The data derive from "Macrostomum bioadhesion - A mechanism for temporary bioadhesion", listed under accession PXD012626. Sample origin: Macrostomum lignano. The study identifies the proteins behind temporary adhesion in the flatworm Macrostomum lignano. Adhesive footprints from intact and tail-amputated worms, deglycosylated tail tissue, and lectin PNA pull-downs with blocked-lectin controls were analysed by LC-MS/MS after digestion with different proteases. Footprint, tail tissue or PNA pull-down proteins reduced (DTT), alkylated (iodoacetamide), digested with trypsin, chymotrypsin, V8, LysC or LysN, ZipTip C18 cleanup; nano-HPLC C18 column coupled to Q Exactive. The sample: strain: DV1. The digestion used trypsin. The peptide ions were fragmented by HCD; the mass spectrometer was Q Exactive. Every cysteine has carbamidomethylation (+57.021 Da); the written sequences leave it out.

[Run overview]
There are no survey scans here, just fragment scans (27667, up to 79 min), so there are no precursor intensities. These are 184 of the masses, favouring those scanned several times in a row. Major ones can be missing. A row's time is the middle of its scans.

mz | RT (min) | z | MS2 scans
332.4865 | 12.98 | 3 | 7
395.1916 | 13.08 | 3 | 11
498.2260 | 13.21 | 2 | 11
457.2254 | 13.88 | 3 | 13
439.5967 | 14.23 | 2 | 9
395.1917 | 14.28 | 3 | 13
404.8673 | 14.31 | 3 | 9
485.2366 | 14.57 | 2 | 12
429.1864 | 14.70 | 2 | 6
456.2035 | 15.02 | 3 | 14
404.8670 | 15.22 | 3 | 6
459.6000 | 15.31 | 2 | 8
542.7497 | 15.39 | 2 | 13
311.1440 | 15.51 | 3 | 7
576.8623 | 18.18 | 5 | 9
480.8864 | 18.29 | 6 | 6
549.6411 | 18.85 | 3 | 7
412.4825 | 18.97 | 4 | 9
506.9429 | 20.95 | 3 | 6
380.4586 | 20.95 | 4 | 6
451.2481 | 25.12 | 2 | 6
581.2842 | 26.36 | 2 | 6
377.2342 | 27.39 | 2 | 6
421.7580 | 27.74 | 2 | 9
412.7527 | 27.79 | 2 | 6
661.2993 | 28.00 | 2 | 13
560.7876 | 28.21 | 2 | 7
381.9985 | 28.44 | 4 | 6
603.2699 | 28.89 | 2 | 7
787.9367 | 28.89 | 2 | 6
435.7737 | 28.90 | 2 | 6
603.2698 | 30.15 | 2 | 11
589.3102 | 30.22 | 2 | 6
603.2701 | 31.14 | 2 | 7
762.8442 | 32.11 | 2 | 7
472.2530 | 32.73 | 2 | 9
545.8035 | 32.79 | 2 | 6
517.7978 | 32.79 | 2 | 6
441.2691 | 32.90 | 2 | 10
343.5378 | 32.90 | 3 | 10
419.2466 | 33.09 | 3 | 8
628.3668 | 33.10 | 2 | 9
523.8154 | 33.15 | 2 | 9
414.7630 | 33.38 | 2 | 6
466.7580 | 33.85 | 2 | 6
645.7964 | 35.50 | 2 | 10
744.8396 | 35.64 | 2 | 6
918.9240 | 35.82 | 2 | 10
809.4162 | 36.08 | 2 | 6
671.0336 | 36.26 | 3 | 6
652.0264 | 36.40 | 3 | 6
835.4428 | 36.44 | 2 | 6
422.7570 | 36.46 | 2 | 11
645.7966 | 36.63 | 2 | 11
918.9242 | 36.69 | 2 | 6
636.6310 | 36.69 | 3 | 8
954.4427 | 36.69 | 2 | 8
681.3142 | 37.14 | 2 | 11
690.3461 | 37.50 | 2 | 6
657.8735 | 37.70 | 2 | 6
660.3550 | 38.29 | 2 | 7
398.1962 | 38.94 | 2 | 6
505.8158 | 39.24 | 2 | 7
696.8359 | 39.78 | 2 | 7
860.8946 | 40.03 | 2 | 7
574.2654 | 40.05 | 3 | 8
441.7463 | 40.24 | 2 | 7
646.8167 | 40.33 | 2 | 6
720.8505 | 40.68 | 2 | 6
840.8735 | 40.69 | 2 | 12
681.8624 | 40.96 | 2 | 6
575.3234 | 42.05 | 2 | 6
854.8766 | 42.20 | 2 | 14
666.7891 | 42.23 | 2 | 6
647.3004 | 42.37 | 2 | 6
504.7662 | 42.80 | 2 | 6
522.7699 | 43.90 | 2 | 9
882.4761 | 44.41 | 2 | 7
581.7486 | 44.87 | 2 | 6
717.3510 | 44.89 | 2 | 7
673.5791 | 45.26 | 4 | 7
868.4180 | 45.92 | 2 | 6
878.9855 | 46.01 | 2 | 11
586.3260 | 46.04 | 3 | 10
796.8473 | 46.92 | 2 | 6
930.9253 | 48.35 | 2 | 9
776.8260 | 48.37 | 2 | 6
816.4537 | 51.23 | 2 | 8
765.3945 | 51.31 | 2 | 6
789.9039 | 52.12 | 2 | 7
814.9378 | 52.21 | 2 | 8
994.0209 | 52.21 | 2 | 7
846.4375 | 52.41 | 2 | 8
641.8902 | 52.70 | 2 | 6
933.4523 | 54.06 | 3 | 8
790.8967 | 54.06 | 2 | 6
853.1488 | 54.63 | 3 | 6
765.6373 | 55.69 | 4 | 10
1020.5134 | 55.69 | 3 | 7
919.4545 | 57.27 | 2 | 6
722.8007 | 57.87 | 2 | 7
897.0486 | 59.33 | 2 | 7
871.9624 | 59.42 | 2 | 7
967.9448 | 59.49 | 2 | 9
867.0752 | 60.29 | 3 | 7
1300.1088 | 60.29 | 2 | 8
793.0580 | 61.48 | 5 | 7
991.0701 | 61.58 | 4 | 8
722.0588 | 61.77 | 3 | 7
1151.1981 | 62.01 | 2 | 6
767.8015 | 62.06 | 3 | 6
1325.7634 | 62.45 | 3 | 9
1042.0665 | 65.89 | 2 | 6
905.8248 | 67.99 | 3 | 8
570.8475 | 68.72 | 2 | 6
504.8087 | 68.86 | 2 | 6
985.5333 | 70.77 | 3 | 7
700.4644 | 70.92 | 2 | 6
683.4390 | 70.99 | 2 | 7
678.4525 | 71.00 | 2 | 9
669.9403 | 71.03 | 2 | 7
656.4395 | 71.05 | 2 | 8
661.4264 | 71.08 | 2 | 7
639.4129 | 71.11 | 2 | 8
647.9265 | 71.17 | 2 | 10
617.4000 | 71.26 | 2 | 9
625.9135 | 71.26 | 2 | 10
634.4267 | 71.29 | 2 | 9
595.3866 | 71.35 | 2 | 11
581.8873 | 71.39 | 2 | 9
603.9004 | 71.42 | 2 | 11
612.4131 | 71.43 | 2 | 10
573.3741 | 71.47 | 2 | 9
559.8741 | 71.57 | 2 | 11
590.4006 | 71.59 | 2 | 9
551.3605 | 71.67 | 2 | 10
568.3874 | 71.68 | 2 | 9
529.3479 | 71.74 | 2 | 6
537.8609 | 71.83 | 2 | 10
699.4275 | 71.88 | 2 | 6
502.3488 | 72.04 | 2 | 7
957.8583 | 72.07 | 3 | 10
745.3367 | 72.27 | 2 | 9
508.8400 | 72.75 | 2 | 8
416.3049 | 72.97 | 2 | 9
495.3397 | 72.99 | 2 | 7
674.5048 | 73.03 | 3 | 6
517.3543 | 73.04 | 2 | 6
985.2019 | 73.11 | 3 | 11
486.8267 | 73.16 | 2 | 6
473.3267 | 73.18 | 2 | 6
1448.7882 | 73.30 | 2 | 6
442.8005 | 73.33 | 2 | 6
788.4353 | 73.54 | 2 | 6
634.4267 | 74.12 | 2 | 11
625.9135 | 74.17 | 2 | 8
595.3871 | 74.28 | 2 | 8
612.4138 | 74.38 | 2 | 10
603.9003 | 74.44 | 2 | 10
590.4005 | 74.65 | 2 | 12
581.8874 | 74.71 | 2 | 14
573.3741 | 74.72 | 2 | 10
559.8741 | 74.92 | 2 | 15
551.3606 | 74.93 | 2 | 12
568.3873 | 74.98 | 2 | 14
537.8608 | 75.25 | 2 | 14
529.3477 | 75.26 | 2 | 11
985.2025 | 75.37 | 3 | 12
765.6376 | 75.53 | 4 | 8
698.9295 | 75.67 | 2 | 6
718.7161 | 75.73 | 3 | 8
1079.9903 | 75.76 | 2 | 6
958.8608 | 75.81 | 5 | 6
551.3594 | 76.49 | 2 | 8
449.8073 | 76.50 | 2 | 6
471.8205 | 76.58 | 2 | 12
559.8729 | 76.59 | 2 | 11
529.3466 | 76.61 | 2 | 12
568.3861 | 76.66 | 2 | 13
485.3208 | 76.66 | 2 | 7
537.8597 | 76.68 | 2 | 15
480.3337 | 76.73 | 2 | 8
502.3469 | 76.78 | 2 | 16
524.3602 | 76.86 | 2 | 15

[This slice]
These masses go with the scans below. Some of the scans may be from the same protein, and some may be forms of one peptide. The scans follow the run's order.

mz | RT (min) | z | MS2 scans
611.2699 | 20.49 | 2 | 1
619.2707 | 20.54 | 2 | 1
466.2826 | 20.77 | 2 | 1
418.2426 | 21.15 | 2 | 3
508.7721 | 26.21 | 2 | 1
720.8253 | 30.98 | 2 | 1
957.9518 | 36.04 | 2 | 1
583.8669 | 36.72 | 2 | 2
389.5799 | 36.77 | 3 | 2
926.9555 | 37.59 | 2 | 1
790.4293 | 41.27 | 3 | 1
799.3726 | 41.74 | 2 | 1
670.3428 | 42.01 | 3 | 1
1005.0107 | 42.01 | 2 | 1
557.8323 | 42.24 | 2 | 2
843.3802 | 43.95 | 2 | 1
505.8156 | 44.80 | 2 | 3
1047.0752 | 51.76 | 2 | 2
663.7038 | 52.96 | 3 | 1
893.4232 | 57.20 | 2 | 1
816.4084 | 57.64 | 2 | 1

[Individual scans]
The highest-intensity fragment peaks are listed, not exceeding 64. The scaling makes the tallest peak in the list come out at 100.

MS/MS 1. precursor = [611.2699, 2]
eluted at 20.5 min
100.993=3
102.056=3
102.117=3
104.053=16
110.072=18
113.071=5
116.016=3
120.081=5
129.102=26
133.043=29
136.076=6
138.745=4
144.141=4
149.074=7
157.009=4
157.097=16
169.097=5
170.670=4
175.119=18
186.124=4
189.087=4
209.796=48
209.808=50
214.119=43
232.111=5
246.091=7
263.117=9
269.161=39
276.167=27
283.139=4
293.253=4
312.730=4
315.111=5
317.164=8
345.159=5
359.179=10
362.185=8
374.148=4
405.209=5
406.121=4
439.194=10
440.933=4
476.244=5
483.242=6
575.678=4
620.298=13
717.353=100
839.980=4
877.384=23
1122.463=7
Assigned peaks:
| m/z | ion |
|---|---|
| 175.119 | y1 |
| 276.167 | y2 |
| 405.209 | y3 |
| 476.244 | y4 |
| 620.298 | y6 |
| 717.353 | y7 |
| 359.179 | y7^2 |
| 877.384 | y8 |
| 439.194 | y8^2 |
| 1122.463 | y11 |
| 157.097 | b2 |
| 214.119 | b3 |
| 345.159 | b4 |
| 129.102 | a2 |
| 186.124 | a3 |
| 317.164 | a4 |
| 246.091 | internal GGM |
| 315.111 | internal CPG |
| 406.121 | internal GGMC |
| 102.056 | immonium E |
| 104.053 | immonium M |
| 133.043 | immonium C(cam) |
Best match: VGGMCPGSAETR
Confidence: 0.99
Source protein: Vitellogenin domain-containing protein (BOX15_Mlig024341g3, A0A267GF58)

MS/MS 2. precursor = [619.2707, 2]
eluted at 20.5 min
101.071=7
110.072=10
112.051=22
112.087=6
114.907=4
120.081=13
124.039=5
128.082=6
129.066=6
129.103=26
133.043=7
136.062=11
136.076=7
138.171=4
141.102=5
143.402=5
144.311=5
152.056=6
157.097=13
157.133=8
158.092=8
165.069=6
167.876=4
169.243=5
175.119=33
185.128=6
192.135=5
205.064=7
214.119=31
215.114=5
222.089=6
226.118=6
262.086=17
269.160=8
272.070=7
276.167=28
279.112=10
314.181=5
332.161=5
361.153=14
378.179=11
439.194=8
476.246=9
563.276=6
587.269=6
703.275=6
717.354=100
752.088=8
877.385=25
Against scan 1, the neutral mass is about 16.00 Da heavier. Recurring here: that scan's b2, b3, y1, y2, y4, y7, y8 and y8^2. Shifted by that mass: that scan's b4 to 361.153.
Assigned peaks:
| m/z | ion |
|---|---|
| 175.119 | y1 |
| 276.167 | y2 |
| 476.246 | y4 |
| 563.276 | y5 |
| 717.354 | y7 |
| 877.385 | y8 |
| 439.194 | y8^2 |
| 157.097 | b2 |
| 214.119 | b3 |
| 361.153 | b4 |
| 158.092 | y1-NH3 |
| 129.103 | a2 |
| 587.269 | parent-CH4SO^2 |
| 205.064 | internal GM[Oxidation] |
| 262.086 | internal GGM[Oxidation] |
| 112.087 | immonium R-NH3 |
| 133.043 | immonium C(cam) |
Best match: VGGM[Oxidation]CPGSAETR
Confidence: 0.99
Source protein: Vitellogenin domain-containing protein (BOX15_Mlig024341g3, A0A267GF58)

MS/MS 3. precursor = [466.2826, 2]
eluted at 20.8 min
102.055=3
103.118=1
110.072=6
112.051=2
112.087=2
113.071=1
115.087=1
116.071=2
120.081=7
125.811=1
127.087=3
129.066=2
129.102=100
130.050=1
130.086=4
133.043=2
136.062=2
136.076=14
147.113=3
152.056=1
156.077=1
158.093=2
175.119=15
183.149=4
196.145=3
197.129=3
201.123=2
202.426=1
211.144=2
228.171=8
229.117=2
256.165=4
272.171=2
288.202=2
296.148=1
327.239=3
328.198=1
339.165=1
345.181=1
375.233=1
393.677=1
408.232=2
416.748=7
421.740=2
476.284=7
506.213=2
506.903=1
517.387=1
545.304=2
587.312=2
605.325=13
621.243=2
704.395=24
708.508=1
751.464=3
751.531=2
Assigned peaks:
| m/z | ion |
|---|---|
| 175.119 | y1 |
| 288.202 | y2 |
| 375.233 | y3 |
| 476.284 | y4 |
| 605.325 | y5 |
| 704.395 | y6 |
| 416.748 | y7^2 |
| 228.171 | b2 |
| 327.239 | b3 |
| 158.093 | y1-NH3 |
| 587.312 | y5-H2O |
| 408.232 | y7-NH3^2 |
| 211.144 | b2-NH3 |
| 102.055 | immonium E |
| 112.087 | immonium R-NH3 |
Best match: VKVETSLR
Confidence: 0.99
Source protein: Vitellogenin domain-containing protein (BOX15_Mlig024341g3, A0A267GF58)

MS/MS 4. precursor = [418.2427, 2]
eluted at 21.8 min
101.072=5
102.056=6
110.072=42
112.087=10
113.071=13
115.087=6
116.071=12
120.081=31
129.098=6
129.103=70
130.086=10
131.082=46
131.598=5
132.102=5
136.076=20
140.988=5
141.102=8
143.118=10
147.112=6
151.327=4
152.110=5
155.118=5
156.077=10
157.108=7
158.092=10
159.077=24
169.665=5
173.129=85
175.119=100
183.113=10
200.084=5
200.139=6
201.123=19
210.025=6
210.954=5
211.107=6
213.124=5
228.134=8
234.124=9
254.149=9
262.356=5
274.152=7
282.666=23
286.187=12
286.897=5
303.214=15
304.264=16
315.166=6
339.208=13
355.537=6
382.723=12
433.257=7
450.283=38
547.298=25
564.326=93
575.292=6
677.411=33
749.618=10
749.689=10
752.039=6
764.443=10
Assigned peaks:
| m/z | ion |
|---|---|
| 175.119 | y1 |
| 303.214 | y2 |
| 450.283 | y3 |
| 564.326 | y4 |
| 282.666 | y4^2 |
| 677.411 | y5 |
| 339.208 | y5^2 |
| 764.443 | y6 |
| 382.723 | y6^2 |
| 159.077 | b2 |
| 157.108 | y1-H2O |
| 158.092 | y1-NH3 |
| 286.187 | y2-NH3 |
| 433.257 | y3-NH3 |
| 547.298 | y4-NH3 |
| 274.152 | y4-NH3^2 |
| 254.149 | b3-H2O |
| 131.082 | a2 |
| 173.129 | internal SL-CO |
| 183.113 | internal SL-H2O |
| 200.139 | internal LN-CO |
| 201.123 | internal SL |
| 228.134 | internal LN |
| 315.166 | internal SLN |
| 112.087 | immonium R-NH3 |
| 120.081 | immonium F |
Best match: ASLNFKR
Confidence: 0.99
Source protein: Vitellogenin domain-containing protein (BOX15_Mlig024341g3, A0A267GF58)

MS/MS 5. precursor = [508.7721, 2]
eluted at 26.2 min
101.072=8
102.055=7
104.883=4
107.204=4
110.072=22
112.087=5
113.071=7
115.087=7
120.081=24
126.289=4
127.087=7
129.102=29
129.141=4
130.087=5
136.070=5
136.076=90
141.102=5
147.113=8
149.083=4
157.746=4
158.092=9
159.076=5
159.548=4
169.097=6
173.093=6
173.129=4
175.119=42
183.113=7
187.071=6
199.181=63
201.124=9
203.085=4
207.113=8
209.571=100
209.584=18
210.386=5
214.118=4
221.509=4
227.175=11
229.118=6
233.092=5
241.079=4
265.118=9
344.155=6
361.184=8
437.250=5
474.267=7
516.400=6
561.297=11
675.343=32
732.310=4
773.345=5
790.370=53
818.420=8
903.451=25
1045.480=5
Assigned peaks:
| m/z | ion |
|---|---|
| 175.119 | y1 |
| 361.184 | y3 |
| 474.267 | y4 |
| 561.297 | y5 |
| 675.343 | y6 |
| 790.370 | y7 |
| 903.451 | y8 |
| 227.175 | b2 |
| 158.092 | y1-NH3 |
| 344.155 | y3-NH3 |
| 773.345 | y7-NH3 |
| 199.181 | a2 |
| 102.055 | immonium E |
| 112.087 | immonium R-NH3 |
Best match: ILDNSLGER
Confidence: 0.99
Source protein: Vitellogenin domain-containing protein (BOX15_Mlig024341g3, A0A267GF58)

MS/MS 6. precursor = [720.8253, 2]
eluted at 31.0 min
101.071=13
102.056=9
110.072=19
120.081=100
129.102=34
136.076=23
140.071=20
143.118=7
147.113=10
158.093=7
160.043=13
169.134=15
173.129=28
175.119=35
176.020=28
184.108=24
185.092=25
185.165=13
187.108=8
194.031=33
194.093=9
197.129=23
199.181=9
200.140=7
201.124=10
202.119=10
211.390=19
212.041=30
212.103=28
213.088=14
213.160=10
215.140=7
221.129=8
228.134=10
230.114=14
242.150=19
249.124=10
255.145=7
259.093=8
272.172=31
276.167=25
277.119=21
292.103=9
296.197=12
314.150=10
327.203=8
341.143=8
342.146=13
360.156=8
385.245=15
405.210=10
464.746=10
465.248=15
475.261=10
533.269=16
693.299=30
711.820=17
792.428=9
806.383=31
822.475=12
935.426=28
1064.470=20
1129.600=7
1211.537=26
Assigned peaks:
| m/z | ion |
|---|---|
| 175.119 | y1 |
| 276.167 | y2 |
| 405.210 | y3 |
| 533.269 | y4 |
| 693.299 | y5 |
| 806.383 | y6 |
| 935.426 | y7 |
| 1064.470 | y8 |
| 1211.537 | y9 |
| 230.114 | b2 |
| 158.093 | y1-NH3 |
| 212.103 | b2-H2O |
| 213.088 | b2-NH3 |
| 360.156 | b3-NH3 |
| 101.071 | a1 |
| 202.119 | a2 |
| 711.820 | parent-H2O^2 |
| 102.056 | immonium E |
| 120.081 | immonium F |
Best match: QTFEELCQETR
Confidence: 0.99
Source protein: Vitellogenin domain-containing protein (BOX15_Mlig024341g3, A0A267GF58)

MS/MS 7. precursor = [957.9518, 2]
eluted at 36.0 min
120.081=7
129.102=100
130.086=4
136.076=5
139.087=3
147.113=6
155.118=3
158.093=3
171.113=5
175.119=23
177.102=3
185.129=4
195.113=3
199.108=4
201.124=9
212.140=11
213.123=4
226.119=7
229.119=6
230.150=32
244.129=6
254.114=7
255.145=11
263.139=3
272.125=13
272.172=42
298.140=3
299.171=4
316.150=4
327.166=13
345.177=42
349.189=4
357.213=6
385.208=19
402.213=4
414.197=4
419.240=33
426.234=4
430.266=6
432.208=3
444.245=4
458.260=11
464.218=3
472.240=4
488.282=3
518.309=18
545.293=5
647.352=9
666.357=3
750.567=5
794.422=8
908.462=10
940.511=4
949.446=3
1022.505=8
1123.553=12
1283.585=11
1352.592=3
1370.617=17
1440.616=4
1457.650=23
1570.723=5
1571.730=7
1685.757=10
Assigned peaks:
| m/z | ion |
|---|---|
| 175.119 | y1 |
| 272.172 | y2 |
| 419.240 | y3 |
| 518.309 | y4 |
| 647.352 | y5 |
| 794.422 | y6 |
| 908.462 | y7 |
| 1022.505 | y8 |
| 1123.553 | y9 |
| 1283.585 | y10 |
| 1370.617 | y11 |
| 1457.650 | y12 |
| 1570.723 | y13 |
| 1685.757 | y14 |
| 230.150 | b2 |
| 345.177 | b3 |
| 458.260 | b4 |
| 545.293 | b5 |
| 158.093 | y1-NH3 |
| 255.145 | y2-NH3 |
| 402.213 | y3-NH3 |
| 1440.616 | y12-NH3 |
| 212.140 | b2-H2O |
| 213.123 | b2-NH3 |
| 327.166 | b3-H2O |
| 430.266 | a4 |
| 949.446 | parent-NH3^2 |
| 201.124 | internal LS |
| 229.119 | internal DL |
| 244.129 | internal KD |
| 298.140 | internal DLS-H2O |
| 316.150 | internal DLS |
| 357.213 | internal KDL |
| 444.245 | internal KDLS |
| 120.081 | immonium F |
| 1571.730 | y13 isotope |
Best match: TKDLSSCTNNFEVFPR
Confidence: 0.99
Source protein: Vitellogenin domain-containing protein (BOX15_Mlig024341g3, A0A267GF58)

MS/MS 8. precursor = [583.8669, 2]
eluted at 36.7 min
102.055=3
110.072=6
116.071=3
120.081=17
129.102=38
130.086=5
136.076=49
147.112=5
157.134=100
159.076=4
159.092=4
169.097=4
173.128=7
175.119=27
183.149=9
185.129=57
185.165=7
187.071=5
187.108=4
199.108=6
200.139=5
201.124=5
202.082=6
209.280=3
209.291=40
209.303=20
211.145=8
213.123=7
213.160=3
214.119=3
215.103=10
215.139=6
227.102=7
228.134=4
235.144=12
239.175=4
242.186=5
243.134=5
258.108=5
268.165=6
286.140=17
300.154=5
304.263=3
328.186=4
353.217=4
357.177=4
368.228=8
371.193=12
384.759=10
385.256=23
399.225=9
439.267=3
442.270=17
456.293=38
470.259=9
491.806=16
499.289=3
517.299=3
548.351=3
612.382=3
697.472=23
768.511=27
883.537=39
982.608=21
Assigned peaks:
| m/z | ion |
|---|---|
| 175.119 | y1 |
| 385.256 | y3 |
| 456.293 | y4 |
| 697.472 | y6 |
| 768.511 | y7 |
| 384.759 | y7^2 |
| 883.537 | y8 |
| 442.270 | y8^2 |
| 982.608 | y9 |
| 491.806 | y9^2 |
| 548.351 | y10^2 |
| 185.129 | b2 |
| 399.225 | b4 |
| 470.259 | b5 |
| 368.228 | y3-NH3 |
| 439.267 | y4-NH3 |
| 157.134 | a2 |
| 159.076 | internal DA-CO |
| 169.097 | internal AP |
| 183.149 | internal PL-CO |
| 185.165 | internal LV-CO |
| 187.071 | internal DA |
| 187.108 | internal VD-CO |
| 200.139 | internal KA |
| 211.145 | internal PL |
| 213.160 | internal LV |
| 215.103 | internal VD |
| 242.186 | internal LK |
| 286.140 | internal VDA |
| 300.154 | internal DAL |
| 328.186 | internal LVD |
Best match: ALVDALKAPLR
Confidence: 0.99
Source protein: Vitellogenin domain-containing protein (BOX15_Mlig024341g3, A0A267GF58)

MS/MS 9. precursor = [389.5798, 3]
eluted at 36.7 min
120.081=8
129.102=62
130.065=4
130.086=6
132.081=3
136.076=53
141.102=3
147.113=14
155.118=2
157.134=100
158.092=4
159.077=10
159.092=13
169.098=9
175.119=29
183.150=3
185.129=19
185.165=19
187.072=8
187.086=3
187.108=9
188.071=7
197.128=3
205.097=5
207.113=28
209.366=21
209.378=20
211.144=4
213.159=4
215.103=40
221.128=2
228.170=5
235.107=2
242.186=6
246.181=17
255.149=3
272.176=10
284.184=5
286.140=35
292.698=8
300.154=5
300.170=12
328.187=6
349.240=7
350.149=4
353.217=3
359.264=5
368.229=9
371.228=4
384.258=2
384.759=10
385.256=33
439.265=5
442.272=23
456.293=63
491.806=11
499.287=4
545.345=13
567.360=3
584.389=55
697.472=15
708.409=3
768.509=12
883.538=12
Same neutral mass as scan 8, at another charge and at about the same time. Shared peaks include that scan's y3, y4, y6, y7, y7^2, y8, y8^2 and y9^2.
Assigned peaks:
| m/z | ion |
|---|---|
| 175.119 | y1 |
| 385.256 | y3 |
| 456.293 | y4 |
| 584.389 | y5 |
| 292.698 | y5^2 |
| 697.472 | y6 |
| 349.240 | y6^2 |
| 768.509 | y7 |
| 384.759 | y7^2 |
| 883.538 | y8 |
| 442.272 | y8^2 |
| 491.806 | y9^2 |
| 185.129 | b2 |
| 158.092 | y1-NH3 |
| 368.229 | y3-NH3 |
| 439.265 | y4-NH3 |
| 567.360 | y5-NH3 |
| 284.184 | y5-NH3^2 |
| 157.134 | a2 |
| 141.102 | internal AP-CO |
| 159.077 | internal DA-CO |
| 169.098 | internal AP |
| 183.150 | internal PL-CO |
| 185.165 | internal LV-CO |
| 187.072 | internal DA |
| 187.108 | internal VD-CO |
| 211.144 | internal PL |
| 213.159 | internal LV |
| 215.103 | internal VD |
| 242.186 | internal LK |
| 286.140 | internal VDA |
| 300.154 | internal DAL |
| 328.187 | internal LVD |
| 384.258 | internal ALKA |
Best match: ALVDALKAPLR
Confidence: 0.99
Source protein: Vitellogenin domain-containing protein (BOX15_Mlig024341g3, A0A267GF58)

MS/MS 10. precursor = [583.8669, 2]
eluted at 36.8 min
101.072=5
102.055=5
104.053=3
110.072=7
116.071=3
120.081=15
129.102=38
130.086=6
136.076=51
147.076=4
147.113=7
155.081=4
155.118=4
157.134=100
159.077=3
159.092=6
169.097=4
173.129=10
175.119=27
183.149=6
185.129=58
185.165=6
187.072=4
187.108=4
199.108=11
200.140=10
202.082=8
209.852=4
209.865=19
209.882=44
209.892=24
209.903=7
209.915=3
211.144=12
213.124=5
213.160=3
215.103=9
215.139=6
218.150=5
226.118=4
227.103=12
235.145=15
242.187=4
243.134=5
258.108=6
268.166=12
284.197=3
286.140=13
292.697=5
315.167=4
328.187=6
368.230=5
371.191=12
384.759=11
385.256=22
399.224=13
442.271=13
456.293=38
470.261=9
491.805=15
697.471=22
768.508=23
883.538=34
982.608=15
Same precursor as scan 8 and at about the same time. The peaks in common include that scan's y4, y6, y7, y7^2, y8, y8^2, y9 and y9^2.
Assigned peaks:
| m/z | ion |
|---|---|
| 175.119 | y1 |
| 385.256 | y3 |
| 456.293 | y4 |
| 292.697 | y5^2 |
| 697.471 | y6 |
| 768.508 | y7 |
| 384.759 | y7^2 |
| 883.538 | y8 |
| 442.271 | y8^2 |
| 982.608 | y9 |
| 491.805 | y9^2 |
| 185.129 | b2 |
| 284.197 | b3 |
| 399.224 | b4 |
| 470.261 | b5 |
| 368.230 | y3-NH3 |
| 157.134 | a2 |
| 159.077 | internal DA-CO |
| 169.097 | internal AP |
| 183.149 | internal PL-CO |
| 185.165 | internal LV-CO |
| 187.072 | internal DA |
| 187.108 | internal VD-CO |
| 200.140 | internal KA |
| 211.144 | internal PL |
| 213.160 | internal LV |
| 215.103 | internal VD |
| 242.187 | internal LK |
| 286.140 | internal VDA |
| 328.187 | internal LVD |
Best match: ALVDALKAPLR
Confidence: 0.99
Source protein: Vitellogenin domain-containing protein (BOX15_Mlig024341g3, A0A267GF58)

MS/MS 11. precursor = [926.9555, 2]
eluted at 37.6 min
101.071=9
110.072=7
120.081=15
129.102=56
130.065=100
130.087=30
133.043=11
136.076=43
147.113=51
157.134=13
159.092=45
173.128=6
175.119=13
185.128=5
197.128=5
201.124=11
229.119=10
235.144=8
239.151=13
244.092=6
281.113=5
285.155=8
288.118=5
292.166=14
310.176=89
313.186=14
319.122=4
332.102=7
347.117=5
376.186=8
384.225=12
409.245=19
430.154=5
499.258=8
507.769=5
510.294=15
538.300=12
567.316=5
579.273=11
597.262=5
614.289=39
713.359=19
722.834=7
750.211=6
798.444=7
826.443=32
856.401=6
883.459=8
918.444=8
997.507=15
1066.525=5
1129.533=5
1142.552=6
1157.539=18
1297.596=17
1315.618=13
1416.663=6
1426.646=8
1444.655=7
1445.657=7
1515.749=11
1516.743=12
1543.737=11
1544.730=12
Assigned peaks:
| m/z | ion |
|---|---|
| 147.113 | y1 |
| 310.176 | y2 |
| 409.245 | y3 |
| 510.294 | y4 |
| 856.401 | y6 |
| 499.258 | b4 |
| 614.289 | b5 |
| 713.359 | b6 |
| 826.443 | b7 |
| 883.459 | b8 |
| 997.507 | b9 |
| 1157.539 | b10 |
| 579.273 | b10^2 |
| 1444.655 | b12 |
| 722.834 | b12^2 |
| 1543.737 | b13 |
| 129.102 | y1-H2O |
| 130.087 | y1-NH3 |
| 292.166 | y2-H2O |
| 239.151 | b2-NH3 |
| 597.262 | b5-NH3 |
| 1426.646 | b12-H2O |
| 798.444 | a7 |
| 1416.663 | a12 |
| 918.444 | parent-NH3^2 |
| 173.128 | internal TV-CO |
| 201.124 | internal TV |
| 244.092 | internal EN |
| 285.155 | internal LGN |
| 319.122 | internal CW-CO |
| 332.102 | internal GNC |
| 347.117 | internal CW |
| 384.225 | internal VLGN |
| 133.043 | immonium C(cam) |
| 136.076 | immonium Y |
| 159.092 | immonium W |
| 1445.657 | b12 isotope |
| 1544.730 | b13 isotope |
Best match: VRENDVLGNCWTVYK
Confidence: 0.99
Source protein: Vitellogenin domain-containing protein (BOX15_Mlig024341g3, A0A267GF58)

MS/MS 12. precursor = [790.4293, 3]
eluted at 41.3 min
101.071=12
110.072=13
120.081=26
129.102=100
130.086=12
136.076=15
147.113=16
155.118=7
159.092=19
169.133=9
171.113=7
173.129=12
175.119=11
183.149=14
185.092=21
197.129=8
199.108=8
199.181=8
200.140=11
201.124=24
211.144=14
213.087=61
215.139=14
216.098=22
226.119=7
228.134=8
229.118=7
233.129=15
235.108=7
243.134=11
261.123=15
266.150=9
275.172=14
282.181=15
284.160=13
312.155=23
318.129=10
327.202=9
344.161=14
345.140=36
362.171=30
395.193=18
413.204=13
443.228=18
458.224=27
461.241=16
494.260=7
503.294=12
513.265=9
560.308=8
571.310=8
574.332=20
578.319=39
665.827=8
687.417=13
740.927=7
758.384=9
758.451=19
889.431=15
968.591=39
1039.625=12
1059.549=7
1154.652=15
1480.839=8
Assigned peaks:
| m/z | ion |
|---|---|
| 175.119 | y1 |
| 503.294 | y5 |
| 574.332 | y6 |
| 687.417 | y7 |
| 758.451 | y8 |
| 968.591 | y10 |
| 1039.625 | y11 |
| 1154.652 | y12 |
| 1480.839 | y15 |
| 740.927 | y15^2 |
| 758.384 | b7 |
| 889.431 | b8 |
| 665.827 | b12^2 |
| 211.144 | b2-NH3 |
| 101.071 | immonium Q |
Best match: KVQAEAMMPTKDAPLALAAVTGR
Confidence: 0.90
Source protein: Vitellogenin domain-containing protein (BOX15_Mlig024341g3, A0A267GF58)

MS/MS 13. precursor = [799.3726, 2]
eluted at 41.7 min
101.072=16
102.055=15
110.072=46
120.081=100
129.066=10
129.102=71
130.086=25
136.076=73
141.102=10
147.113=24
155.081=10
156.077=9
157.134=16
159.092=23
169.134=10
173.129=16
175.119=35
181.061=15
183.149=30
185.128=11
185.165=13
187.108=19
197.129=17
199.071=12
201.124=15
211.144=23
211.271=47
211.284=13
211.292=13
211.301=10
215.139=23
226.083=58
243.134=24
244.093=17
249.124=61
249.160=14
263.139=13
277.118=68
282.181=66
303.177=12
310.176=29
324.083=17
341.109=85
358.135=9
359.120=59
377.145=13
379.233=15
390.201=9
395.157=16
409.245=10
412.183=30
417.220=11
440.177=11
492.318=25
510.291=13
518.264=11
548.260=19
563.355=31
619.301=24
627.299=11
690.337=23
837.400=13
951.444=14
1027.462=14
Against scan 11, this peptide measures about 255.17 Da lighter. The peaks in common include scan 11's y1, y2, y3 and y4. Shifted by that mass: that scan's b4 to 244.093 (b2 here), b5 to 359.120 (b3 here).
Assigned peaks:
| m/z | ion |
|---|---|
| 147.113 | y1 |
| 310.176 | y2 |
| 409.245 | y3 |
| 510.291 | y4 |
| 1027.462 | y8 |
| 244.093 | b2 |
| 359.120 | b3 |
| 129.102 | y1-H2O |
| 130.086 | y1-NH3 |
| 226.083 | b2-H2O |
| 341.109 | b3-H2O |
| 440.177 | b4-H2O |
| 102.055 | a1 |
| 136.076 | immonium Y |
| 159.092 | immonium W |
Best match: ENDVLGNCWTVYK
Confidence: 0.99
Source protein: Vitellogenin domain-containing protein (BOX15_Mlig024341g3, A0A267GF58)

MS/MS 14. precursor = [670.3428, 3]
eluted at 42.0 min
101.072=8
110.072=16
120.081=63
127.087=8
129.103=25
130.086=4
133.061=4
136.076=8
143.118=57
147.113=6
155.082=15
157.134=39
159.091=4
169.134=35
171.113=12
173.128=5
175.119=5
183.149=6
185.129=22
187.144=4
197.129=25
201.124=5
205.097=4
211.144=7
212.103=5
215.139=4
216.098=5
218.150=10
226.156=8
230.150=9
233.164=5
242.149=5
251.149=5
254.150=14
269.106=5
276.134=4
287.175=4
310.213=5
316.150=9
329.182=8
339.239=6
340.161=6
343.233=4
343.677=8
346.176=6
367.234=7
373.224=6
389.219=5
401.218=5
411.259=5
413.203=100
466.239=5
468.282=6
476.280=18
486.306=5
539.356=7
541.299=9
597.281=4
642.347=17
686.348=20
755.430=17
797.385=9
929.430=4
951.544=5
Assigned peaks:
| m/z | ion |
|---|---|
| 147.113 | y1 |
| 218.150 | y2 |
| 686.348 | y6 |
| 343.677 | y6^2 |
| 929.430 | y8 |
| 171.113 | b2 |
| 129.103 | y1-H2O |
| 130.086 | y1-NH3 |
| 201.124 | y2-NH3 |
| 329.182 | y3-H2O |
| 797.385 | y7-NH3 |
| 143.118 | a2 |
| 316.150 | internal SID |
| 340.161 | internal QPN |
| 466.239 | internal SQLH |
| 101.072 | immonium Q |
| 110.072 | immonium H |
Best match: GLLSQLHMSIDQPNQEAK
Confidence: 0.90
Source protein: Vitellogenin domain-containing protein (BOX15_Mlig024341g3, A0A267GF58)

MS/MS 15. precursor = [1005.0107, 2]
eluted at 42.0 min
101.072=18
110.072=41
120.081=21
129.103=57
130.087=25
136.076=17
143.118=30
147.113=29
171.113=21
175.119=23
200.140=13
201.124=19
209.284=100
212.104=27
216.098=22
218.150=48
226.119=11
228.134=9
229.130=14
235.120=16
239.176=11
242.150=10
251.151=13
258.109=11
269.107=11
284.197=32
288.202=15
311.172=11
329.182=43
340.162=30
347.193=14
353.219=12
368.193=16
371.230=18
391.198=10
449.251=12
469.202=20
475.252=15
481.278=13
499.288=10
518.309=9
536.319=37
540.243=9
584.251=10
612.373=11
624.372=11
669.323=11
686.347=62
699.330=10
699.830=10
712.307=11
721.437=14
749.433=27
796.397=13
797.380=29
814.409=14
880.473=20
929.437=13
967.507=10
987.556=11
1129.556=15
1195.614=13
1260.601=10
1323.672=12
Same neutral mass as scan 14, at another charge and at about the same time. The peaks in common include scan 14's b2, y1, y2, y6 and y8.
Assigned peaks:
| m/z | ion |
|---|---|
| 147.113 | y1 |
| 218.150 | y2 |
| 347.193 | y3 |
| 475.252 | y4 |
| 686.347 | y6 |
| 814.409 | y7 |
| 929.437 | y8 |
| 1129.556 | y10 |
| 1260.601 | y11 |
| 699.330 | y12^2 |
| 171.113 | b2 |
| 284.197 | b3 |
| 371.230 | b4 |
| 499.288 | b5 |
| 612.373 | b6 |
| 749.433 | b7 |
| 880.473 | b8 |
| 967.507 | b9 |
| 1195.614 | b11 |
| 1323.672 | b12 |
| 129.103 | y1-H2O |
| 130.087 | y1-NH3 |
| 200.140 | y2-H2O |
| 201.124 | y2-NH3 |
| 329.182 | y3-H2O |
| 669.323 | y6-NH3 |
| 796.397 | y7-H2O |
| 797.380 | y7-NH3 |
| 353.219 | b4-H2O |
| 481.278 | b5-H2O |
| 143.118 | a2 |
| 721.437 | a7 |
| 212.104 | internal PN |
| 216.098 | internal SQ |
| 226.119 | internal QP |
| 242.150 | internal QL |
| 251.151 | internal LH |
| 258.109 | internal QE |
| 269.107 | internal HM |
| 340.162 | internal QPN |
| 469.202 | internal PNQE |
| 540.243 | internal PNQEA |
| 101.072 | immonium Q |
| 110.072 | immonium H |
| 699.830 | y12^2 isotope |
Best match: GLLSQLHMSIDQPNQEAK
Confidence: 0.99
Source protein: Vitellogenin domain-containing protein (BOX15_Mlig024341g3, A0A267GF58)

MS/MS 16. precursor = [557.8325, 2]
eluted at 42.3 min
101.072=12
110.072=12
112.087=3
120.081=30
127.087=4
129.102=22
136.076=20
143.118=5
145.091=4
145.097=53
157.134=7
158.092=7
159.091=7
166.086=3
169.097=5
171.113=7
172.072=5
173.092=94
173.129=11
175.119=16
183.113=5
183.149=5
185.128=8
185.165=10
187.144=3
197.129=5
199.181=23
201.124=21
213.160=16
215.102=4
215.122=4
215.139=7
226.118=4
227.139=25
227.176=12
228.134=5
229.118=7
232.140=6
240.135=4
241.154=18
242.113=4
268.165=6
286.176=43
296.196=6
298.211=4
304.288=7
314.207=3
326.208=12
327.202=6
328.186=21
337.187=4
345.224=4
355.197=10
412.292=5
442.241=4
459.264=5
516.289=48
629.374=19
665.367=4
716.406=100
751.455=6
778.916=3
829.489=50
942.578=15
Assigned peaks:
| m/z | ion |
|---|---|
| 175.119 | y1 |
| 232.140 | y2 |
| 345.224 | y3 |
| 459.264 | y4 |
| 516.289 | y5 |
| 629.374 | y6 |
| 716.406 | y7 |
| 829.489 | y8 |
| 942.578 | y9 |
| 173.092 | b2 |
| 286.176 | b3 |
| 158.092 | y1-NH3 |
| 442.241 | y4-NH3 |
| 268.165 | b3-H2O |
| 145.097 | a2 |
| 143.118 | internal IG-CO |
| 157.134 | internal AL-CO |
| 171.113 | internal IG |
| 172.072 | internal GN |
| 173.129 | internal LS-CO |
| 183.113 | internal LS-H2O |
| 185.128 | internal AL |
| 199.181 | internal LL-CO |
| 201.124 | internal LS |
| 227.176 | internal LL |
| 228.134 | internal NI |
| 296.196 | internal LLS-H2O |
| 298.211 | internal ALL |
| 314.207 | internal LLS |
| 112.087 | immonium R-NH3 |
Best match: TALLSIGNIGR
Confidence: 0.99
Source protein: Vitellogenin domain-containing protein (BOX15_Mlig024341g3, A0A267GF58)

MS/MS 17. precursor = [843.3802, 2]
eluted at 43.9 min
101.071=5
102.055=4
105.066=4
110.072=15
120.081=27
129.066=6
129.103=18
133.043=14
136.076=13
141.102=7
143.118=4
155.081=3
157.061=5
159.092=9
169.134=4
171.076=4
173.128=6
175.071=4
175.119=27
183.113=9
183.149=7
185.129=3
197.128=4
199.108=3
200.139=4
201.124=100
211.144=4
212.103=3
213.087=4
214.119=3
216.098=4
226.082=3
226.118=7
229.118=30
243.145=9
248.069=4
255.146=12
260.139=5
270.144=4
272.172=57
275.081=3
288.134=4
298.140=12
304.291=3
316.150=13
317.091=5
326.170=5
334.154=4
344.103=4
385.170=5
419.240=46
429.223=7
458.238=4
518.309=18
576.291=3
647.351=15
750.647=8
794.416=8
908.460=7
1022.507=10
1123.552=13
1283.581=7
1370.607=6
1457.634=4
Compared with scan 7, the neutral mass is about 229.14 Da lighter. The peaks in common include that scan's y4, y5, y6, y7, y8, y9, y10 and y11. Shifted by that mass: that scan's b4 to 229.118 (b2 here), b5 to 316.150 (b3 here).
Assigned peaks:
| m/z | ion |
|---|---|
| 175.119 | y1 |
| 272.172 | y2 |
| 419.240 | y3 |
| 518.309 | y4 |
| 647.351 | y5 |
| 794.416 | y6 |
| 908.460 | y7 |
| 1022.507 | y8 |
| 1123.552 | y9 |
| 1283.581 | y10 |
| 1370.607 | y11 |
| 229.118 | b2 |
| 316.150 | b3 |
| 255.146 | y2-NH3 |
| 298.140 | b3-H2O |
| 385.170 | b4-H2O |
| 201.124 | a2 |
| 157.061 | internal SS-H2O |
| 175.071 | internal SS |
| 216.098 | internal TN |
| 248.069 | internal SC |
| 102.055 | immonium E |
| 120.081 | immonium F |
| 133.043 | immonium C(cam) |
Best match: DLSSCTNNFEVFPR
Confidence: 0.99
Source protein: Vitellogenin domain-containing protein (BOX15_Mlig024341g3, A0A267GF58)

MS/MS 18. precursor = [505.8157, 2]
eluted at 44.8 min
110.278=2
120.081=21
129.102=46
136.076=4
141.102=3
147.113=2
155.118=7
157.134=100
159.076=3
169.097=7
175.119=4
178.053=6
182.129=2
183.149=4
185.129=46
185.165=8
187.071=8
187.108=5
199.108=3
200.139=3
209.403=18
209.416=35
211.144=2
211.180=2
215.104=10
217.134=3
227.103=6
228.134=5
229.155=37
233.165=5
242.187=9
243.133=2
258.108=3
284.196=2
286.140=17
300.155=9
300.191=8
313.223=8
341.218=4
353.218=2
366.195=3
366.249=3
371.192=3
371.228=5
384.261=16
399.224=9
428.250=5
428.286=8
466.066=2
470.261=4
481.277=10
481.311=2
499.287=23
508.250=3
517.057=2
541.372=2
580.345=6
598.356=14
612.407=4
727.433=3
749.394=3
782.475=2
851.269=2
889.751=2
Relative to scan 9, this peptide measures about 156.10 Da lighter. Shared peaks include that scan's b2. Shifted by that mass: that scan's y3 to 229.155 (y2 here), y4 to 300.191 (y3 here), y5 to 428.286 (y4 here), y6 to 541.372 (y5 here), y7 to 612.407 (y6 here).
Assigned peaks:
| m/z | ion |
|---|---|
| 229.155 | y2 |
| 300.191 | y3 |
| 428.286 | y4 |
| 541.372 | y5 |
| 612.407 | y6 |
| 727.433 | y7 |
| 185.129 | b2 |
| 284.196 | b3 |
| 399.224 | b4 |
| 470.261 | b5 |
| 782.475 | b8 |
| 211.144 | y2-H2O |
| 157.134 | a2 |
| 371.228 | a4 |
| 286.140 | internal VDA |
| 300.155 | internal DAL |
| 313.223 | internal ALK |
| 384.261 | internal ALKA |
| 428.250 | internal DALK |
Best match: ALVDALKAPL
Confidence: 0.99
Source protein: Vitellogenin domain-containing protein (BOX15_Mlig024341g3, A0A267GF58)

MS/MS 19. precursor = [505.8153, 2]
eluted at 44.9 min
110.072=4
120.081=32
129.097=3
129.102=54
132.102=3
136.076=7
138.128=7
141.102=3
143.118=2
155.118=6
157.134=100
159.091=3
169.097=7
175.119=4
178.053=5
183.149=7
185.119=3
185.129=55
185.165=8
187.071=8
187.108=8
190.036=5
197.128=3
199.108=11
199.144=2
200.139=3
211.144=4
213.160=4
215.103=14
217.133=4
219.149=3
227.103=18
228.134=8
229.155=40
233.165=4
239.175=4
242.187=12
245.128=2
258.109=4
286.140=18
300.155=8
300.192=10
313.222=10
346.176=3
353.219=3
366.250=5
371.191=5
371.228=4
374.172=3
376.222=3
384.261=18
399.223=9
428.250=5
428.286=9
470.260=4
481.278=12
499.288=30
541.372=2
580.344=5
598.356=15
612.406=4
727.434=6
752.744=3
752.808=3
Same precursor as scan 18 and at about the same time. Shared peaks include that scan's b4, b5, y2, y3, y4, y5, y6 and y7.
Assigned peaks:
| m/z | ion |
|---|---|
| 132.102 | y1 |
| 229.155 | y2 |
| 300.192 | y3 |
| 428.286 | y4 |
| 541.372 | y5 |
| 612.406 | y6 |
| 727.434 | y7 |
| 185.129 | b2 |
| 399.223 | b4 |
| 470.260 | b5 |
| 211.144 | y2-H2O |
| 157.134 | a2 |
| 371.228 | a4 |
| 286.140 | internal VDA |
| 300.155 | internal DAL |
| 313.222 | internal ALK |
| 384.261 | internal ALKA |
| 428.250 | internal DALK |
Best match: ALVDALKAPL
Confidence: 0.99
Source protein: Vitellogenin domain-containing protein (BOX15_Mlig024341g3, A0A267GF58)

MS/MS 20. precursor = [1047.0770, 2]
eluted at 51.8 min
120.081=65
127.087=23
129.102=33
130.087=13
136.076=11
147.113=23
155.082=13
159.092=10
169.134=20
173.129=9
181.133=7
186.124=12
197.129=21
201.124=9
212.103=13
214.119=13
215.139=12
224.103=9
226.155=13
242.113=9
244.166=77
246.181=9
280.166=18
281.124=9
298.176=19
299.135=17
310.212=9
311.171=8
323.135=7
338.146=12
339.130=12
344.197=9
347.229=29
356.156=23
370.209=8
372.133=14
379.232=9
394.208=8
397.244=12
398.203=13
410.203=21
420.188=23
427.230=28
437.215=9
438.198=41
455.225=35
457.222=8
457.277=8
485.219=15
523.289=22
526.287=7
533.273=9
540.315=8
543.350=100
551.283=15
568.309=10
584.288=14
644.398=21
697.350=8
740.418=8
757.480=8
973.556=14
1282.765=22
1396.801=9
Assigned peaks:
| m/z | ion |
|---|---|
| 147.113 | y1 |
| 246.181 | y2 |
| 347.229 | y3 |
| 543.350 | y5 |
| 644.398 | y6 |
| 757.480 | y7 |
| 973.556 | y9 |
| 1282.765 | y12 |
| 1396.801 | y13 |
| 155.082 | b2 |
| 242.113 | b3 |
| 356.156 | b4 |
| 455.225 | b5 |
| 568.309 | b6 |
| 697.350 | b7 |
| 129.102 | y1-H2O |
| 130.087 | y1-NH3 |
| 224.103 | b3-H2O |
| 338.146 | b4-H2O |
| 339.130 | b4-NH3 |
| 437.215 | b5-H2O |
| 438.198 | b5-NH3 |
| 551.283 | b6-NH3 |
| 127.087 | a2 |
| 214.119 | a3 |
| 427.230 | a5 |
| 540.315 | a6 |
| 169.134 | internal PV-CO |
| 173.129 | internal LS-CO |
| 197.129 | internal PV |
| 201.124 | internal LS |
| 212.103 | internal NP |
| 215.139 | internal LT |
| 280.166 | internal TPV-H2O |
| 281.124 | internal PSN-H2O |
| 298.176 | internal TPV |
| 299.135 | internal PSN |
| 310.212 | internal PVL |
| 311.171 | internal NPV |
| 397.244 | internal PVLS |
| 398.203 | internal PSNV |
| 526.287 | internal PVLSE |
Best match: GPSNVIENPVLSELTPVTVK
Confidence: 0.99
Source protein: Vitellogenin domain-containing protein (BOX15_Mlig024341g3, A0A267GF58)

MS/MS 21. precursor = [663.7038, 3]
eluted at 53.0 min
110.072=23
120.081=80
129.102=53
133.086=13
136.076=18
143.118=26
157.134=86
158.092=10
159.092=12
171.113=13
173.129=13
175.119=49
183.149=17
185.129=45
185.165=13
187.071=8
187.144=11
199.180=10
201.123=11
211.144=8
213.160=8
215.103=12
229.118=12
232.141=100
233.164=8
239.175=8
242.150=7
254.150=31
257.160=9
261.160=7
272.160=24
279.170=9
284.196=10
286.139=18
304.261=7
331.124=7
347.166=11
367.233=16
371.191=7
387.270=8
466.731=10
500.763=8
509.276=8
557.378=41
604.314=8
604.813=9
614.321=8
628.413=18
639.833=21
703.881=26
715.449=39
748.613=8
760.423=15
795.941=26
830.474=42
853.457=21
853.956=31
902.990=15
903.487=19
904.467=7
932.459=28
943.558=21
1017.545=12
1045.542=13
Against scan 8, the neutral mass is about 822.37 Da heavier. Recurring here: that scan's b2 and y1. Shifted by that mass, divided by the ion's charge: that scan's y7^2 to 795.941 (y14^2 here), y8^2 to 853.457 (y15^2 here), y9^2 to 902.990 (y16^2 here).
Assigned peaks:
| m/z | ion |
|---|---|
| 175.119 | y1 |
| 232.141 | y2 |
| 347.166 | y3 |
| 604.314 | y10^2 |
| 639.833 | y11^2 |
| 703.881 | y12^2 |
| 760.423 | y13^2 |
| 795.941 | y14^2 |
| 853.457 | y15^2 |
| 902.990 | y16^2 |
| 185.129 | b2 |
| 284.196 | b3 |
| 158.092 | y1-NH3 |
| 157.134 | a2 |
| 183.149 | internal PL-CO |
| 185.165 | internal LV-CO |
| 187.071 | internal DA |
| 211.144 | internal PL |
| 213.160 | internal LV |
| 215.103 | internal VD |
| 286.139 | internal VDA |
| 120.081 | immonium F |
| 604.813 | y10^2 isotope |
| 853.956 | y15^2 isotope |
| 903.487 | y16^2 isotope |
Best match: ALVDALKAPLRFAFEDGR
Confidence: 0.99
Source protein: Vitellogenin domain-containing protein (BOX15_Mlig024341g3, A0A267GF58)
Likely co-fragmented peptide: INRETFNGLLDSAGLLVR/3 at m/z 663.37, with y3 387.270, y5 557.378, y6 628.413, y7 715.449, y8 830.474, b8 932.459, y9 943.558, b9 1045.542

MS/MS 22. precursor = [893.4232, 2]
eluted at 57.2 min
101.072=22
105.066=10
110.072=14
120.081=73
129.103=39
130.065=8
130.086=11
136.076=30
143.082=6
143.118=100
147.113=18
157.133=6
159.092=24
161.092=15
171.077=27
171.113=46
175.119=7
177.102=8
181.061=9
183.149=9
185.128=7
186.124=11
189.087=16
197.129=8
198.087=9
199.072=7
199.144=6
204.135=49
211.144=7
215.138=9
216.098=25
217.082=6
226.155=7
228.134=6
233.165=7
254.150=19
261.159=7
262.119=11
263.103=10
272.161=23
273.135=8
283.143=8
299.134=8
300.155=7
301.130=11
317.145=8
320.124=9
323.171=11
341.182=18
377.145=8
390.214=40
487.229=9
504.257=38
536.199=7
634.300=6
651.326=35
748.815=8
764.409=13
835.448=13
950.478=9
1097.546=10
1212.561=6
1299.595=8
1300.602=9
Assigned peaks:
| m/z | ion |
|---|---|
| 147.113 | y1 |
| 204.135 | y2 |
| 390.214 | y3 |
| 504.257 | y4 |
| 651.326 | y5 |
| 764.409 | y6 |
| 835.448 | y7 |
| 950.478 | y8 |
| 1097.546 | y9 |
| 1212.561 | y10 |
| 1299.595 | y11 |
| 171.113 | b2 |
| 272.161 | b3 |
| 129.103 | y1-H2O |
| 130.086 | y1-NH3 |
| 186.124 | y2-H2O |
| 487.229 | y4-NH3 |
| 634.300 | y5-NH3 |
| 254.150 | b3-H2O |
| 341.182 | b4-H2O |
| 143.118 | a2 |
| 157.133 | internal AL-CO |
| 161.092 | internal TS-CO |
| 171.077 | internal TS-H2O |
| 185.128 | internal AL |
| 189.087 | internal TS |
| 197.129 | internal IT-H2O |
| 198.087 | internal SQ-H2O |
| 215.138 | internal IT |
| 216.098 | internal SQ |
| 233.165 | internal LF-CO |
| 261.159 | internal LF |
| 262.119 | internal FN |
| 263.103 | internal DF |
| 273.135 | internal NW-CO |
| 299.134 | internal TSQ-H2O |
| 300.155 | internal DAL |
| 301.130 | internal NW |
| 317.145 | internal TSQ |
| 101.072 | immonium Q |
| 120.081 | immonium F |
| 159.092 | immonium W |
| 1300.602 | y11 isotope |
Best match: GITSQSDFDALFNWGK
Confidence: 0.99
Source protein: Vitellogenin domain-containing protein (BOX15_Mlig024341g3, A0A267GF58)

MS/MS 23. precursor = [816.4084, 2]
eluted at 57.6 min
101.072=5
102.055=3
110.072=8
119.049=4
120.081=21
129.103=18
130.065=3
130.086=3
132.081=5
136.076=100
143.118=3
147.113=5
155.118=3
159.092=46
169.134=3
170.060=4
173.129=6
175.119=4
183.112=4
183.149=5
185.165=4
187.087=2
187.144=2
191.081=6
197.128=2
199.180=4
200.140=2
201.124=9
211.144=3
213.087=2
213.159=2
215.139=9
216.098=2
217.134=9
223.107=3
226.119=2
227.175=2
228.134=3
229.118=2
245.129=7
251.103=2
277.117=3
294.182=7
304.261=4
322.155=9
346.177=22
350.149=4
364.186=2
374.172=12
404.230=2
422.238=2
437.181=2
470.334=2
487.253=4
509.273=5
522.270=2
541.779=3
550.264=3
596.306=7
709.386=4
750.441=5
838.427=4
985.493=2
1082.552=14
Assigned peaks:
| m/z | ion |
|---|---|
| 147.113 | y1 |
| 294.182 | y2 |
| 422.238 | y3 |
| 509.273 | y4 |
| 596.306 | y5 |
| 709.386 | y6 |
| 838.427 | y7 |
| 985.493 | y8 |
| 1082.552 | y9 |
| 541.779 | y9^2 |
| 201.124 | b2 |
| 364.186 | b3 |
| 550.264 | b4 |
| 129.103 | y1-H2O |
| 130.086 | y1-NH3 |
| 404.230 | y3-H2O |
| 183.112 | b2-H2O |
| 346.177 | b3-H2O |
| 173.129 | a2 |
| 522.270 | a4 |
| 216.098 | internal SQ |
| 217.134 | internal PF-CO |
| 223.107 | internal SY-CO |
| 245.129 | internal PF |
| 251.103 | internal SY |
| 277.117 | internal FE |
| 322.155 | internal YW-CO |
| 350.149 | internal YW |
| 374.172 | internal PFE |
| 437.181 | internal SYW |
| 487.253 | internal PFEI |
| 101.072 | immonium Q |
| 102.055 | immonium E |
| 120.081 | immonium F |
| 136.076 | immonium Y |
| 159.092 | immonium W |
Best match: LSYWPFEISSQFK
Confidence: 0.99
Source protein: Vitellogenin domain-containing protein (BOX15_Mlig024341g3, A0A267GF58)

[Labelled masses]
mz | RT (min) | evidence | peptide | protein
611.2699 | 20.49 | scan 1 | VGGMCPGSAETR | Vitellogenin domain-containing protein (A0A267GF58)
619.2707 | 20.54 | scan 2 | VGGM[Oxidation]CPGSAETR | Vitellogenin domain-containing protein (A0A267GF58)
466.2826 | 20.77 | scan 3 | VKVETSLR | Vitellogenin domain-containing protein (A0A267GF58)
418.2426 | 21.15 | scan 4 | ASLNFKR | Vitellogenin domain-containing protein (A0A267GF58)
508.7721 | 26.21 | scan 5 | ILDNSLGER | Vitellogenin domain-containing protein (A0A267GF58)
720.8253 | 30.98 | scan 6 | QTFEELCQETR | Vitellogenin domain-containing protein (A0A267GF58)
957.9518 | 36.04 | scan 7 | TKDLSSCTNNFEVFPR | Vitellogenin domain-containing protein (A0A267GF58)
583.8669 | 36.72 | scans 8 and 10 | ALVDALKAPLR | Vitellogenin domain-containing protein (A0A267GF58)
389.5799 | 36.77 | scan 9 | ALVDALKAPLR | Vitellogenin domain-containing protein (A0A267GF58)
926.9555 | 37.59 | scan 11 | VRENDVLGNCWTVYK | Vitellogenin domain-containing protein (A0A267GF58)
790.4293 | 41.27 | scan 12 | KVQAEAMMPTKDAPLALAAVTGR | Vitellogenin domain-containing protein (A0A267GF58)
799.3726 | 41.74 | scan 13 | ENDVLGNCWTVYK | Vitellogenin domain-containing protein (A0A267GF58)
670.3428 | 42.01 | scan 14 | GLLSQLHMSIDQPNQEAK | Vitellogenin domain-containing protein (A0A267GF58)
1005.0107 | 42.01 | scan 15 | GLLSQLHMSIDQPNQEAK | Vitellogenin domain-containing protein (A0A267GF58)
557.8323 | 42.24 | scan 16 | TALLSIGNIGR | Vitellogenin domain-containing protein (A0A267GF58)
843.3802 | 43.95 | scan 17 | DLSSCTNNFEVFPR | Vitellogenin domain-containing protein (A0A267GF58)
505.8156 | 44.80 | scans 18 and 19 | ALVDALKAPL | Vitellogenin domain-containing protein (A0A267GF58)
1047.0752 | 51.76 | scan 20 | GPSNVIENPVLSELTPVTVK | Vitellogenin domain-containing protein (A0A267GF58)
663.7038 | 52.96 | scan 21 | ALVDALKAPLRFAFEDGR | Vitellogenin domain-containing protein (A0A267GF58)
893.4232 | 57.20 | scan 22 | GITSQSDFDALFNWGK | Vitellogenin domain-containing protein (A0A267GF58)
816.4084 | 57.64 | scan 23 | LSYWPFEISSQFK | Vitellogenin domain-containing protein (A0A267GF58)

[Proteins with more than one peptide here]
- Scans 1, 2, 3, 4, 5, 6, 7, 8, 9, 10, 11, 12, 13, 14, 15, 16, 17, 18, 19, 20, 21, 22 and 23: 18 peptides of Vitellogenin domain-containing protein (BOX15_Mlig024341g3, A0A267GF58). These scans cover residues 138-207, 217-232, 277-285, 291-298, 368-378, 399-414, 488-510, 559-569, 1002-1021 and 1985-1997 of its 3662 residues.